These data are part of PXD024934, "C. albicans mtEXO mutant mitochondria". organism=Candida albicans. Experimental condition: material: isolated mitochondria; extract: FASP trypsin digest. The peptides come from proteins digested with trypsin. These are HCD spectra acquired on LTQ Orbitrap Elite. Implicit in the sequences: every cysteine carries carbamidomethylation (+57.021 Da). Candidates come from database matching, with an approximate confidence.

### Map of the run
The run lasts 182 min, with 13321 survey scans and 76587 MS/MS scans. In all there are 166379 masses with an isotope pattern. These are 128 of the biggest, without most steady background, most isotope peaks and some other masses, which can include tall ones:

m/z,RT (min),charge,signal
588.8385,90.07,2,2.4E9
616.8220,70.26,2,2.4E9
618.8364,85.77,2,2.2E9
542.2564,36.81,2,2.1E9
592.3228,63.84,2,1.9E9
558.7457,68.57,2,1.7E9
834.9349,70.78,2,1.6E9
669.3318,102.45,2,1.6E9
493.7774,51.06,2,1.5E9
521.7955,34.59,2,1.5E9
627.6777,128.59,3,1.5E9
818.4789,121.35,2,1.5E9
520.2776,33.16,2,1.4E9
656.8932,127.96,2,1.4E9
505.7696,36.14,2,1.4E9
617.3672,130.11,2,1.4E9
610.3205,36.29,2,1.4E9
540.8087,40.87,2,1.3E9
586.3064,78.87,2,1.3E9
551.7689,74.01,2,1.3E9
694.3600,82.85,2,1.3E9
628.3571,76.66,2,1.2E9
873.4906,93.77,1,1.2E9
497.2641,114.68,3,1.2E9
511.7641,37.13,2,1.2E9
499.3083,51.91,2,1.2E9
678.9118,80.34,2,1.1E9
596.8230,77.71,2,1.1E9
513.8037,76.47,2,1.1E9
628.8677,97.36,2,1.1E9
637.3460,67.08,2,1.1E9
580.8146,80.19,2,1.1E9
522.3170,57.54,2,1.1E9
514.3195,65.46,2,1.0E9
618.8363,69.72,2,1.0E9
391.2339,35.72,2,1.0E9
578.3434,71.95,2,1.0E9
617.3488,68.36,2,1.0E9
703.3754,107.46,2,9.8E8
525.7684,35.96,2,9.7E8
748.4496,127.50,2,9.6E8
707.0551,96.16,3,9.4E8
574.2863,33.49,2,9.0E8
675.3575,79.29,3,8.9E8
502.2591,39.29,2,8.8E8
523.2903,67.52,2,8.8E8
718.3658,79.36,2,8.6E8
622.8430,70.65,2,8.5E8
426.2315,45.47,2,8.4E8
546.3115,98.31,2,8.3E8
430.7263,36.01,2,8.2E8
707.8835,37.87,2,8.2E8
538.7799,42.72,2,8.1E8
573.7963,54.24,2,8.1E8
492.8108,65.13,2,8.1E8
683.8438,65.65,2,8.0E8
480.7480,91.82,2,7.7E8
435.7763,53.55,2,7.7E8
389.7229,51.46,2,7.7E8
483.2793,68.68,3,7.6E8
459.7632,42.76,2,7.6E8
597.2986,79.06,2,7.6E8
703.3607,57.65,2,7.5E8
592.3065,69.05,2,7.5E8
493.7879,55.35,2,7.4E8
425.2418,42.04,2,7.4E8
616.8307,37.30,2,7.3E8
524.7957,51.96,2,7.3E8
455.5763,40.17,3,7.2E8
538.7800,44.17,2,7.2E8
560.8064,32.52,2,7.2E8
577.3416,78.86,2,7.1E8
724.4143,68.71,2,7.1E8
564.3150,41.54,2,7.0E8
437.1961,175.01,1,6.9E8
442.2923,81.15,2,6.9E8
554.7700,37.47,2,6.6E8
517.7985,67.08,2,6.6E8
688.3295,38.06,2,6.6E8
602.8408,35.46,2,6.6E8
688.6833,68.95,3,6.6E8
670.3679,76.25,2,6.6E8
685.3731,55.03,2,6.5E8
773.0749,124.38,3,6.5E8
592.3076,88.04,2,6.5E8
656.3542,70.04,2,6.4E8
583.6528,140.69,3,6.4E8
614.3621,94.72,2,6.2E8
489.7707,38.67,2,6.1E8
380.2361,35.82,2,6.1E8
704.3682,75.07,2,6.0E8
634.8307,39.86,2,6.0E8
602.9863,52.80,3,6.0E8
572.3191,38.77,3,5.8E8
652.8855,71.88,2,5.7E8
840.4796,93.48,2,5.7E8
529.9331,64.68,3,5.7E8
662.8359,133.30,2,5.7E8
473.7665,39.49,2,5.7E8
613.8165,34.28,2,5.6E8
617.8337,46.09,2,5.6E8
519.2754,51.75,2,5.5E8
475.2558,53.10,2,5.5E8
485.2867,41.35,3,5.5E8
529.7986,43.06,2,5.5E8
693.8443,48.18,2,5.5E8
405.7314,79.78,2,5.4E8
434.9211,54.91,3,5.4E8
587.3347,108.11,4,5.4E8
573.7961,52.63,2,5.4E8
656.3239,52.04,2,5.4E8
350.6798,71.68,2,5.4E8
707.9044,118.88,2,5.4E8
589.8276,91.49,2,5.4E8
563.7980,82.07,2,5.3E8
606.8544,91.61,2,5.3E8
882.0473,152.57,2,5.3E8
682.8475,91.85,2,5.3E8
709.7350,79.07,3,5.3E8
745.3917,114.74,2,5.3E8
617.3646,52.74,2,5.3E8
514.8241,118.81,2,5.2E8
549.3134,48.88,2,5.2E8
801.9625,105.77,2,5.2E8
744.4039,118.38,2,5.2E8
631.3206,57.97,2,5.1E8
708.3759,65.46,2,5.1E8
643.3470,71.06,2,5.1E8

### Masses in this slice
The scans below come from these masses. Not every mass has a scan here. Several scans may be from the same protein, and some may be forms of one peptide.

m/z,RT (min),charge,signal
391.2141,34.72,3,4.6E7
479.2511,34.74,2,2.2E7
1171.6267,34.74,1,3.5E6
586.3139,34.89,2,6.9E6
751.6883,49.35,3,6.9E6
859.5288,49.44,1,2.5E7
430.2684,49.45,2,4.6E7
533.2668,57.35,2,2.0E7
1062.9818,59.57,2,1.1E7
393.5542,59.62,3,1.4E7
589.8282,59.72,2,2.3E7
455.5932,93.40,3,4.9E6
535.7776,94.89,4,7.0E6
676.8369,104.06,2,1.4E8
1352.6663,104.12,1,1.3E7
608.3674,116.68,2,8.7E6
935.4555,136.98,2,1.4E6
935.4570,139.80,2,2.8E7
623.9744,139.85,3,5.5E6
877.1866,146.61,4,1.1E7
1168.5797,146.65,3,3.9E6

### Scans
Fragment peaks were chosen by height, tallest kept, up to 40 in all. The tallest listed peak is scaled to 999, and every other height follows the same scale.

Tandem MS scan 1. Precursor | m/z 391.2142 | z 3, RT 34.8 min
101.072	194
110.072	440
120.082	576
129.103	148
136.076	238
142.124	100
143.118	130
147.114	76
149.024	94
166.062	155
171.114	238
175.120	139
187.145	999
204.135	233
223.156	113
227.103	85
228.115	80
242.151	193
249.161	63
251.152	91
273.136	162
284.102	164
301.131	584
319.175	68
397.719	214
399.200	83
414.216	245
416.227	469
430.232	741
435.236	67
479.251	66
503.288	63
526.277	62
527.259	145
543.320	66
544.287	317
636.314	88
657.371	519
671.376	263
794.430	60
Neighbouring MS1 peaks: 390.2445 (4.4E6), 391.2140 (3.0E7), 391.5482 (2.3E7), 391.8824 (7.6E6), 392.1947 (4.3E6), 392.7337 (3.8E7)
Ions assigned: imm Q at 101.072 | imm H at 110.072 | imm Y at 136.076 | y1+ at 175.120 | a2+ at 187.145 | internal HI-CO at 223.156 | internal IQ at 242.151 | internal HI at 251.152 | internal YH-CO at 273.136 | internal YH at 301.131 | y3+ at 319.175 | y7++ at 397.719 | y4-NH3+ at 399.200 | internal IYH at 414.216 | y4+ at 416.227 | y8++ at 479.251 | y5-H2O+ at 526.277 | y5-NH3+ at 527.259 | y5+ at 544.287 | y6+ at 657.371 | y7+ at 794.430
First choice: TIYHIQPSGR, 99%

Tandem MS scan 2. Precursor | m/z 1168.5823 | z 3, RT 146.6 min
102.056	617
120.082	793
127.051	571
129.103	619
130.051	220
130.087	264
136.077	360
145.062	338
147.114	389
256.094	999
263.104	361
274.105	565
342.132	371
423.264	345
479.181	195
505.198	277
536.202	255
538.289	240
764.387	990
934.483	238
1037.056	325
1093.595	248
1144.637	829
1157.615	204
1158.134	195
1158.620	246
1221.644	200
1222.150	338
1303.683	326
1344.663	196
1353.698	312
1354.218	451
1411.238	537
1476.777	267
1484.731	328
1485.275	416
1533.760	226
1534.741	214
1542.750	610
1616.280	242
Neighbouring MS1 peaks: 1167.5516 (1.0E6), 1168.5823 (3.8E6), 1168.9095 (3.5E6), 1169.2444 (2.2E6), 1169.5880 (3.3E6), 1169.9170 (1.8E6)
Ions assigned: imm E at 102.056 | imm F at 120.082 | b2-H2O+ at 127.051 | y1-H2O+ at 129.103 | y1-NH3+ at 130.087 | imm Y at 136.077 | b2+ at 145.062 | y1+ at 147.114 | b3-H2O+ at 256.094 | internal FD at 263.104 | b3+ at 274.105 | internal PED at 342.132 | y3+ at 423.264 | internal SEFD at 479.181 | internal PEDY at 505.198 | b5+ at 536.202 | y4+ at 538.289 | y6+ at 764.387 | y8+ at 934.483 | y10+ at 1144.637 | y20++ at 1157.615 | y21++ at 1221.644 | y21++ isotope at 1222.150 | y23++ at 1353.698 | y24++ at 1411.238 | y25++ at 1484.731 | y26-NH3++ at 1533.760
First choice: GSEFDFDTYQEIINRPDGFKPLGLPEDYIK, 90%

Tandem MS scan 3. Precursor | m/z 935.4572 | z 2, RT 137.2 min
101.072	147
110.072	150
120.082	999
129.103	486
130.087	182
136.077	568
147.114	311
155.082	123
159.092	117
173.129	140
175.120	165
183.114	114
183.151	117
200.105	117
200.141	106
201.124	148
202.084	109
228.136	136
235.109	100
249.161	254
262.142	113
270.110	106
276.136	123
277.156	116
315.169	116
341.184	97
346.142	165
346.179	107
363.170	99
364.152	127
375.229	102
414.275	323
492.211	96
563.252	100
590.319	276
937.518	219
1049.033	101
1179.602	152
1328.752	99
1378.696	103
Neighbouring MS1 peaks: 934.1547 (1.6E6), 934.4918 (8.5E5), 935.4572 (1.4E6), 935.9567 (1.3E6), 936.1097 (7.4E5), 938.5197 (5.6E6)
Ions assigned: imm Q at 101.072 | imm F at 120.082 | y1-H2O+ at 129.103 | y1-NH3+ at 130.087 | imm Y at 136.077 | y1+ at 147.114 | internal LS-CO at 173.129 | internal LS-H2O at 183.114 | internal QA at 200.105 | internal LS at 201.124 | internal SF at 235.109 | internal YL-CO at 249.161 | y2+ at 262.142 | internal FQ at 276.136 | internal YL at 277.156 | b3-H2O+ at 346.142 | internal SFQ at 363.170 | b3+ at 364.152 | y3+ at 375.229 | b4+ at 492.211 | b5+ at 563.252 | y5+ at 590.319 | y10+ at 1179.602 | y12+ at 1378.696
First choice: (+42.01)-SSFQAQAQNYLSQIDK, 99%

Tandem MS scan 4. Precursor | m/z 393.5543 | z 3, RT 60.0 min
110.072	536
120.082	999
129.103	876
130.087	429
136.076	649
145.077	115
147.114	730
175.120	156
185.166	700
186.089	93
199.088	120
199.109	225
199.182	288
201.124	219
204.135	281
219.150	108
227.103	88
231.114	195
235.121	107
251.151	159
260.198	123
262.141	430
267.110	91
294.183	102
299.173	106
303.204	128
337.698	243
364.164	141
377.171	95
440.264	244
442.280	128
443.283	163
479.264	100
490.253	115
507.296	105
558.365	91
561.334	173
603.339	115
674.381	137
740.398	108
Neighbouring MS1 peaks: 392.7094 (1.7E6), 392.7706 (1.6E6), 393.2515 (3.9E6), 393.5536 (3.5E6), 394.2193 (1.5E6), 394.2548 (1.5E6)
Ions assigned: imm H at 110.072 | y1-H2O+ at 129.103 | y1-NH3+ at 130.087 | y1+ at 147.114 | a2+ at 185.166 | y2+ at 262.141 | internal PEH at 364.164 | y3+ at 377.171 | internal HLLD at 479.264 | y4+ at 490.253 | y5+ at 603.339 | y6+ at 740.398
First choice: VIPEHLLDDK, 99%

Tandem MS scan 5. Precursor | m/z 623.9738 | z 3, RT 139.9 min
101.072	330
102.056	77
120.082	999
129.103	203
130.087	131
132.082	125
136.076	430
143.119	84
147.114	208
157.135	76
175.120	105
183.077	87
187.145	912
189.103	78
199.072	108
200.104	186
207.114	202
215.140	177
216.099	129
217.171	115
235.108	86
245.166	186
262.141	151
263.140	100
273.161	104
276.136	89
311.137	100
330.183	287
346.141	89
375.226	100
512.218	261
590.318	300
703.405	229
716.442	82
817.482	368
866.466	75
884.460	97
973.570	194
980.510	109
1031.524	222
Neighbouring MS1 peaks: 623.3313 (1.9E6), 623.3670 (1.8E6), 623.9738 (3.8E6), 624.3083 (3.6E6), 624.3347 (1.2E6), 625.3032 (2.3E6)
The same neutral mass as scan 3, in a different charge state, but 3 min later. Shared peaks include scan 3's y1+, y2+, y3+ and y5+.
Ions assigned: imm Q at 101.072 | a1+ at 102.056 | imm F at 120.082 | y1-H2O+ at 129.103 | y1-NH3+ at 130.087 | imm Y at 136.076 | y1+ at 147.114 | b2-H2O+ at 199.072 | y2+ at 262.141 | b3-H2O+ at 346.141 | y3+ at 375.226 | y5+ at 590.318 | y6+ at 703.405 | y7+ at 866.466 | y8+ at 980.510
First choice: (+42.01)-SSFQAQAQNYLSQIDK, 90%

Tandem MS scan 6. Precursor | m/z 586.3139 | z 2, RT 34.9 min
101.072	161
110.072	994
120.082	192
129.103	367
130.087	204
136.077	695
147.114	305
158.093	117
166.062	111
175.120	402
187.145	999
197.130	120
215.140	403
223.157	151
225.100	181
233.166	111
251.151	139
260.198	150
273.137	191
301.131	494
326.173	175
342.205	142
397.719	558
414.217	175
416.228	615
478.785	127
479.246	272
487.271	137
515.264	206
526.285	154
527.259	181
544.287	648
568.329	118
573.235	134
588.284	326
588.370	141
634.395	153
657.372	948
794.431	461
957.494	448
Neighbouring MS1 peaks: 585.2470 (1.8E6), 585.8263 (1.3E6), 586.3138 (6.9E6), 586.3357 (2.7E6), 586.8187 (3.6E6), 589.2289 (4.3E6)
Same neutral mass as scan 1, in a different charge state and at about the same time. Recurring here: scan 1's y1+, y4+, y5+, y6+, y7+, y7++ and y8++.
Ions assigned: imm Q at 101.072 | imm H at 110.072 | imm Y at 136.077 | y1-NH3+ at 158.093 | y1+ at 175.120 | a2+ at 187.145 | b2-H2O+ at 197.130 | b2+ at 215.140 | internal HI-CO at 223.157 | internal HI at 251.151 | internal YH-CO at 273.137 | internal YH at 301.131 | y7++ at 397.719 | internal IYH at 414.217 | y4+ at 416.228 | y8++ at 479.246 | a4+ at 487.271 | b4+ at 515.264 | y5-NH3+ at 527.259 | y5+ at 544.287 | y6+ at 657.372 | y7+ at 794.431 | y8+ at 957.494
First choice: TIYHIQPSGR, 90%

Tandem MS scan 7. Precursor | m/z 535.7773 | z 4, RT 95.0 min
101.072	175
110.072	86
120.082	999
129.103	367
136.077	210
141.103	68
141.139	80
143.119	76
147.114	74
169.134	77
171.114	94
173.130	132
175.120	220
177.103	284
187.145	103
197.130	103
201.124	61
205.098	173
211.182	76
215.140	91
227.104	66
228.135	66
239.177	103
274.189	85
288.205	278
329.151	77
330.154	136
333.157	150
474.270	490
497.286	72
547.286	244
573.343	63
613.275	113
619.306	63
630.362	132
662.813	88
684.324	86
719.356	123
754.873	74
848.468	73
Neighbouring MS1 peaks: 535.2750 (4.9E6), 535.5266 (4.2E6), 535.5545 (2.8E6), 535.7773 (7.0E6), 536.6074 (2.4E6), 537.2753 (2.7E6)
Ions assigned: imm Q at 101.072 | imm H at 110.072 | imm F at 120.082 | imm Y at 136.077 | internal IG-CO at 143.119 | internal IG at 171.114 | y1+ at 175.120 | a2+ at 177.103 | b2+ at 205.098 | internal QV at 228.135 | y2+ at 288.205 | b3+ at 333.157 | y4+ at 474.270 | y5+ at 573.343 | y6+ at 630.362 | b13++ at 754.873
First choice: GFQVFDKDHTGYIGVGELR as its M+2 isotope, 90%

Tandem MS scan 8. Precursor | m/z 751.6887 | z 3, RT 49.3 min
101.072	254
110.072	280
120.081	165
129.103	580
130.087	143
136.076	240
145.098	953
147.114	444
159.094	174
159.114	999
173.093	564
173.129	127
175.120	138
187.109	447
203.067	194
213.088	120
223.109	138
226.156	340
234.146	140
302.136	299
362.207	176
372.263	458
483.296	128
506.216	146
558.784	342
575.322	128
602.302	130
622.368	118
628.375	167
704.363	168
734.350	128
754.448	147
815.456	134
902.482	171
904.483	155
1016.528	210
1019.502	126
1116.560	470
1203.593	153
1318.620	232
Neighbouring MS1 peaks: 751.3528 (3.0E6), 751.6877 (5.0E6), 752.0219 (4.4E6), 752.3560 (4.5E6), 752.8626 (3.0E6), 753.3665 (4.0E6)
Ions assigned: imm Q at 101.072 | imm H at 110.072 | imm F at 120.081 | y1-H2O+ at 129.103 | y1-NH3+ at 130.087 | imm Y at 136.076 | a2+ at 145.098 | y1+ at 147.114 | imm W at 159.094 | b2+ at 173.093 | y3+ at 372.263 | y4-NH3+ at 483.296 | y6+ at 815.456 | y7+ at 902.482 | y8+ at 1016.528
First choice: TASYGHFTNQENSWEQPKK as its M+1 isotope, 90%

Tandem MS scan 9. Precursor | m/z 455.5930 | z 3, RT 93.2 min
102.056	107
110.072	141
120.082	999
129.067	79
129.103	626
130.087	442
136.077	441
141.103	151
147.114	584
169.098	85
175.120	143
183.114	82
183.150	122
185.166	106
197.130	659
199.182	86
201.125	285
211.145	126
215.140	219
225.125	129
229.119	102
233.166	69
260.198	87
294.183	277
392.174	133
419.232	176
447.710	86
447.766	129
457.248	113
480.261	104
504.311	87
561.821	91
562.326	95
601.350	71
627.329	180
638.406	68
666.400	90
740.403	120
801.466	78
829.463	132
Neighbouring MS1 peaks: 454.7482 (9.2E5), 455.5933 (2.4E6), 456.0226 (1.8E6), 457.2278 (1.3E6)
Ions assigned: a1+ at 102.056 | imm F at 120.082 | y1-H2O+ at 129.103 | y1-NH3+ at 130.087 | imm Y at 136.077 | y1+ at 147.114 | internal PI-CO at 183.150 | internal LD-CO at 201.125 | internal PI at 211.145 | a2+ at 215.140 | b2-H2O+ at 225.125 | internal LD at 229.119 | y2+ at 294.183 | y7++ at 447.766 | y3+ at 457.248 | y8++ at 504.311 | y9++ at 561.821 | y9++ isotope at 562.326
First choice: ELDLARPIYFK, 99%

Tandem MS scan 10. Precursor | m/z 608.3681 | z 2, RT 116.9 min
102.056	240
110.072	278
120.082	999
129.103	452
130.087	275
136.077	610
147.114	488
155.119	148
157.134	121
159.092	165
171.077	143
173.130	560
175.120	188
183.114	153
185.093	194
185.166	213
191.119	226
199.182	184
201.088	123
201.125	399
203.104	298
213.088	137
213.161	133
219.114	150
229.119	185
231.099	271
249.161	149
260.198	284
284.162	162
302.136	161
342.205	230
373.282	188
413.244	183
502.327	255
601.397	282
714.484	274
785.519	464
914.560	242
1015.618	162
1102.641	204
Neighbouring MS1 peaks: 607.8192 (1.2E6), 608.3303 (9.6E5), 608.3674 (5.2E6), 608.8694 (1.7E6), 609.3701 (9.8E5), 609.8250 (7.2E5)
Ions assigned: imm E at 102.056 | y1-H2O+ at 129.103 | y1-NH3+ at 130.087 | y1+ at 147.114 | a2+ at 173.130 | b2-H2O+ at 183.114 | internal LV-CO at 185.166 | internal EA at 201.088 | b2+ at 201.125 | internal TE-CO at 203.104 | internal TE-H2O at 213.088 | internal LV at 213.161 | internal VE at 229.119 | internal TE at 231.099 | y2+ at 260.198 | b3-H2O+ at 284.162 | internal TEA at 302.136 | internal LVE at 342.205 | y3+ at 373.282 | internal EALV at 413.244 | y4+ at 502.327 | y5+ at 601.397 | y6+ at 714.484 | y7+ at 785.519 | y8+ at 914.560 | y9+ at 1015.618 | y10+ at 1102.641
First choice: LSTEALVEIIK, 99%

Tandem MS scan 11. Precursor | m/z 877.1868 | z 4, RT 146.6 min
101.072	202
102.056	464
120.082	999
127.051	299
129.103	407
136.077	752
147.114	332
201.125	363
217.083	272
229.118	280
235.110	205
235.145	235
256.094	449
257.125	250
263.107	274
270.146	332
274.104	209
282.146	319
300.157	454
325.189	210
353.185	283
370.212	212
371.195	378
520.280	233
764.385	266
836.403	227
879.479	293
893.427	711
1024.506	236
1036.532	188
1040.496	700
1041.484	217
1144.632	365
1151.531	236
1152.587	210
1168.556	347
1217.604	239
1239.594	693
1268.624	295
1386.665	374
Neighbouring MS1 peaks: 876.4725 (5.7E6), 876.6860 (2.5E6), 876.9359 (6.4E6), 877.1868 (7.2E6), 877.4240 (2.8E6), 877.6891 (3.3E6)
Ions assigned: imm Q at 101.072 | imm E at 102.056 | imm F at 120.082 | b2-H2O+ at 127.051 | y1-H2O+ at 129.103 | imm Y at 136.077 | y1+ at 147.114 | b3-H2O+ at 256.094 | b3+ at 274.104 | internal QEI-H2O at 353.185 | internal QEI at 371.195 | y4-H2O+ at 520.280 | y6+ at 764.385 | y10+ at 1144.632
First choice: GSEFDFDTYQEIINRPDGFKPLGLPEDYIK as its M+2 isotope, 55%

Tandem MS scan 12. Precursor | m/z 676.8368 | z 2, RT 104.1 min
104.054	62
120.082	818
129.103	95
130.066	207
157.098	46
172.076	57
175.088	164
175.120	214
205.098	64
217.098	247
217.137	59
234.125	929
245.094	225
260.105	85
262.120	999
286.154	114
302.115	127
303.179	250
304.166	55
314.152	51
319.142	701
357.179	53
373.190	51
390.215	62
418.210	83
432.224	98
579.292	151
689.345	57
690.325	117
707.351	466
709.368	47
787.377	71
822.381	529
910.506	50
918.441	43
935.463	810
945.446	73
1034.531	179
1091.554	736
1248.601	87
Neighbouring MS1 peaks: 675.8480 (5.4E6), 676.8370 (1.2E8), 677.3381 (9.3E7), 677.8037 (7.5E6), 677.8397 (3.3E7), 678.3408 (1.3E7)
Ions assigned: imm F at 120.082 | internal GV-CO at 129.103 | internal GV at 157.098 | y1+ at 175.120 | internal FG at 205.098 | a2+ at 234.125 | b2-NH3+ at 245.094 | b2+ at 262.120 | y2-NH3+ at 286.154 | b3-NH3+ at 302.115 | y2+ at 303.179 | internal FGV at 304.166 | b3+ at 319.142 | internal LDQ at 357.179 | a4+ at 390.215 | b4+ at 418.210 | y3+ at 432.224 | y4+ at 579.292 | y5-H2O+ at 689.345 | y5-NH3+ at 690.325 | y5+ at 707.351 | y6+ at 822.381 | y7-NH3+ at 918.441 | y7+ at 935.463 | y8+ at 1034.531 | y9+ at 1091.554
First choice: NFGVLDQFEQR, 99%

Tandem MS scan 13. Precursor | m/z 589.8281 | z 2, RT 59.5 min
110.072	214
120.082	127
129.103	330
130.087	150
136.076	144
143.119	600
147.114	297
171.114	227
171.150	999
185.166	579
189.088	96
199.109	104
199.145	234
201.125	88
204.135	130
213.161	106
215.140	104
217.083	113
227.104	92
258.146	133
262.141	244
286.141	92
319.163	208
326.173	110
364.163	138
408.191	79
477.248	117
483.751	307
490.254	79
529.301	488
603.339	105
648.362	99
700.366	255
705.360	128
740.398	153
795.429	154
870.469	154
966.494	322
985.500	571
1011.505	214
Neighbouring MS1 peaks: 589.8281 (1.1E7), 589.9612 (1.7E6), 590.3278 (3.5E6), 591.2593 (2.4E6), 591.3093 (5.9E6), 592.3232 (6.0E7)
The same neutral mass as scan 4, in a different charge state and at about the same time. Shared peaks include scan 4's y1+, y2+, y4+, y5+ and y6+.
Ions assigned: imm H at 110.072 | y1-H2O+ at 129.103 | y1-NH3+ at 130.087 | y1+ at 147.114 | a2+ at 185.166 | b2+ at 213.161 | y2+ at 262.141 | internal PEH at 364.163 | internal IPEH at 477.248 | y8++ at 483.751 | y4+ at 490.254 | y5+ at 603.339 | internal PEHLLD at 705.360 | y6+ at 740.398 | y8+ at 966.494
First choice: VIPEHLLDDK, 99%

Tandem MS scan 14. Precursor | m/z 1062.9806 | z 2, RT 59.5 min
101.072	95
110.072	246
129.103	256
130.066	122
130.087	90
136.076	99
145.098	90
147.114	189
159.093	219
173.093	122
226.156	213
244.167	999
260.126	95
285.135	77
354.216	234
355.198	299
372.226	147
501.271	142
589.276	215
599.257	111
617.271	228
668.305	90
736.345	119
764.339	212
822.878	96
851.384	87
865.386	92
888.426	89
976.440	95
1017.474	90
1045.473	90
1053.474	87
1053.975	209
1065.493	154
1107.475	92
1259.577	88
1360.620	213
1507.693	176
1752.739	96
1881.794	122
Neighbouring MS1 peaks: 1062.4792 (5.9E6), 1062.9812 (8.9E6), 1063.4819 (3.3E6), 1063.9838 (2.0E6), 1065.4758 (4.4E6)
Ions assigned: imm Q at 101.072 | imm H at 110.072 | y1-H2O+ at 129.103 | y1-NH3+ at 130.087 | imm Y at 136.076 | a2+ at 145.098 | y1+ at 147.114 | imm W at 159.093 | b2+ at 173.093 | y2-H2O+ at 226.156 | y2+ at 244.167 | b3+ at 260.126 | internal HF at 285.135 | y3-H2O+ at 354.216 | y3-NH3+ at 355.198 | y3+ at 372.226 | y4+ at 501.271 | a6+ at 589.276 | b6-H2O+ at 599.257 | b6+ at 617.271 | a7+ at 736.345 | b7+ at 764.339 | y13++ at 822.878 | y14++ at 851.384 | b8+ at 865.386 | y7+ at 888.426 | y16++ at 976.440 | y8+ at 1017.474 | p-H2O++ at 1053.474 | p-NH3++ at 1053.975 | y10+ at 1259.577 | y11+ at 1360.620 | y12+ at 1507.693 | b15+ at 1752.739
First choice: TASYGHFTNQENSWEQPK as its M+1 isotope, 99%

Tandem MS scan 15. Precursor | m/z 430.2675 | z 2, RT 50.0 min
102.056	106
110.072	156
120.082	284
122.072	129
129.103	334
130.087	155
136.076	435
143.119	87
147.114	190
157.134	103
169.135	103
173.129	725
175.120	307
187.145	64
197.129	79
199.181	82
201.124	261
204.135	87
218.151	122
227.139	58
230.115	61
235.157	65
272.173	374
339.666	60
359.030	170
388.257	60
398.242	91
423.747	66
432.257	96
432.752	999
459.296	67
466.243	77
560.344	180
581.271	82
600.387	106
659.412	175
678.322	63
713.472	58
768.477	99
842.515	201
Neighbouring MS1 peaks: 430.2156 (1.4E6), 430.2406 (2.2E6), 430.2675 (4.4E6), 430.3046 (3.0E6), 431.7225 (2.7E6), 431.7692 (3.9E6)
Ions assigned: y1-H2O+ at 129.103 | y1-NH3+ at 130.087 | y1+ at 147.114 | a2+ at 173.129 | b2+ at 201.124 | y2+ at 218.151 | internal TAG at 230.115 | y4+ at 388.257 | y5+ at 459.296 | y6+ at 560.344 | y7+ at 659.412
First choice: SLVTAGLAK, 99%

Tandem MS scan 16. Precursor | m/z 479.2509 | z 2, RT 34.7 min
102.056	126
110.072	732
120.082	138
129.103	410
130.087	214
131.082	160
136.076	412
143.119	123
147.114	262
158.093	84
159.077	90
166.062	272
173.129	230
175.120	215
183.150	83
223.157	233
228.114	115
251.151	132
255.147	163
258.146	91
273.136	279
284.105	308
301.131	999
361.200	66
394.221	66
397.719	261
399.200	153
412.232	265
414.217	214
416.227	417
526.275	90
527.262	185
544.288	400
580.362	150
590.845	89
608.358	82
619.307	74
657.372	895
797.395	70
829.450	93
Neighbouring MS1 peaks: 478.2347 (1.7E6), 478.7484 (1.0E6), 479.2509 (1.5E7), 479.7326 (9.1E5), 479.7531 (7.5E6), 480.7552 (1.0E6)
Compared with scan 6, the neutral mass is about 214.13 Da lighter. The peaks in common include scan 6's y1+, y4+, y5+, y6+ and y7++. Moved by the same mass: that scan's b4+ to 301.131 (b2+ here).
Ions assigned: imm H at 110.072 | imm Y at 136.076 | y1-NH3+ at 158.093 | y1+ at 175.120 | internal HI-CO at 223.157 | internal HI at 251.151 | a2+ at 273.136 | b2+ at 301.131 | y7++ at 397.719 | y4-NH3+ at 399.200 | b3+ at 414.217 | y4+ at 416.227 | y5-H2O+ at 526.275 | y5-NH3+ at 527.262 | y5+ at 544.288 | y6+ at 657.372
First choice: YHIQPSGR, 99%

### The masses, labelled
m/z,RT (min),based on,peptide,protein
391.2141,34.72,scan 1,TIYHIQPSGR,sam2
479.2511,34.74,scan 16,YHIQPSGR,sam2
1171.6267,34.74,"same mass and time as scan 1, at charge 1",TIYHIQPSGR,sam2
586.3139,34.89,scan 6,TIYHIQPSGR,sam2
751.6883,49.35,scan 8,TASYGHFTNQENSWEQPKK as its M+1 isotope,sam2
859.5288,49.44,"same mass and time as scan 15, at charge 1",SLVTAGLAK,sam2
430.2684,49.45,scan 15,SLVTAGLAK,sam2
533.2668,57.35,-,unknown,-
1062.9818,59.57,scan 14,TASYGHFTNQENSWEQPK as its M+1 isotope,sam2
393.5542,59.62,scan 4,VIPEHLLDDK,sam2
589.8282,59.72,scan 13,VIPEHLLDDK,sam2
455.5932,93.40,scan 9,ELDLARPIYFK,sam2
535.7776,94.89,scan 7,GFQVFDKDHTGYIGVGELR as its M+2 isotope,MLC1
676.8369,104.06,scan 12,NFGVLDQFEQR,Protein YOP1 (A0A1D8PI76)
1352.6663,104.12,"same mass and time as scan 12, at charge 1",NFGVLDQFEQR,Protein YOP1 (A0A1D8PI76)
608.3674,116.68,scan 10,LSTEALVEIIK,sam2
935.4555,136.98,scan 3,(+42.01)-SSFQAQAQNYLSQIDK,Protein YOP1 (A0A1D8PI76)
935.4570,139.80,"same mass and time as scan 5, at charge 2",(+42.01)-SSFQAQAQNYLSQIDK,Protein YOP1 (A0A1D8PI76)
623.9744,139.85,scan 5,(+42.01)-SSFQAQAQNYLSQIDK,Protein YOP1 (A0A1D8PI76)
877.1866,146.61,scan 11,GSEFDFDTYQEIINRPDGFKPLGLPEDYIK as its M+2 isotope (uncertain),"MLC1, if the peptide is right"
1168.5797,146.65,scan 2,GSEFDFDTYQEIINRPDGFKPLGLPEDYIK,MLC1

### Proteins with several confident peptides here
- Scans 1, 4, 6, 8, 9, 10, 13, 14, 15 and 16: 8 peptides of S-adenosylmethionine synthase (sam2, G1UAC4). These scans cover residues 220-239, 294-302, 330-340 and 353-382 of its 385 residues.
- Scans 2 and 7: 2 peptides of Mlc1p (MLC1, A0A1D8PSE1). These scans cover residues 53-101 of its 143 residues. Scan 11 may belong here too.
- Scans 3, 5 and 12: 2 peptides of Protein YOP1 (CAALFM_C208160CA, A0A1D8PI76). These scans cover residues 2-17 and 21-31 of its 173 residues.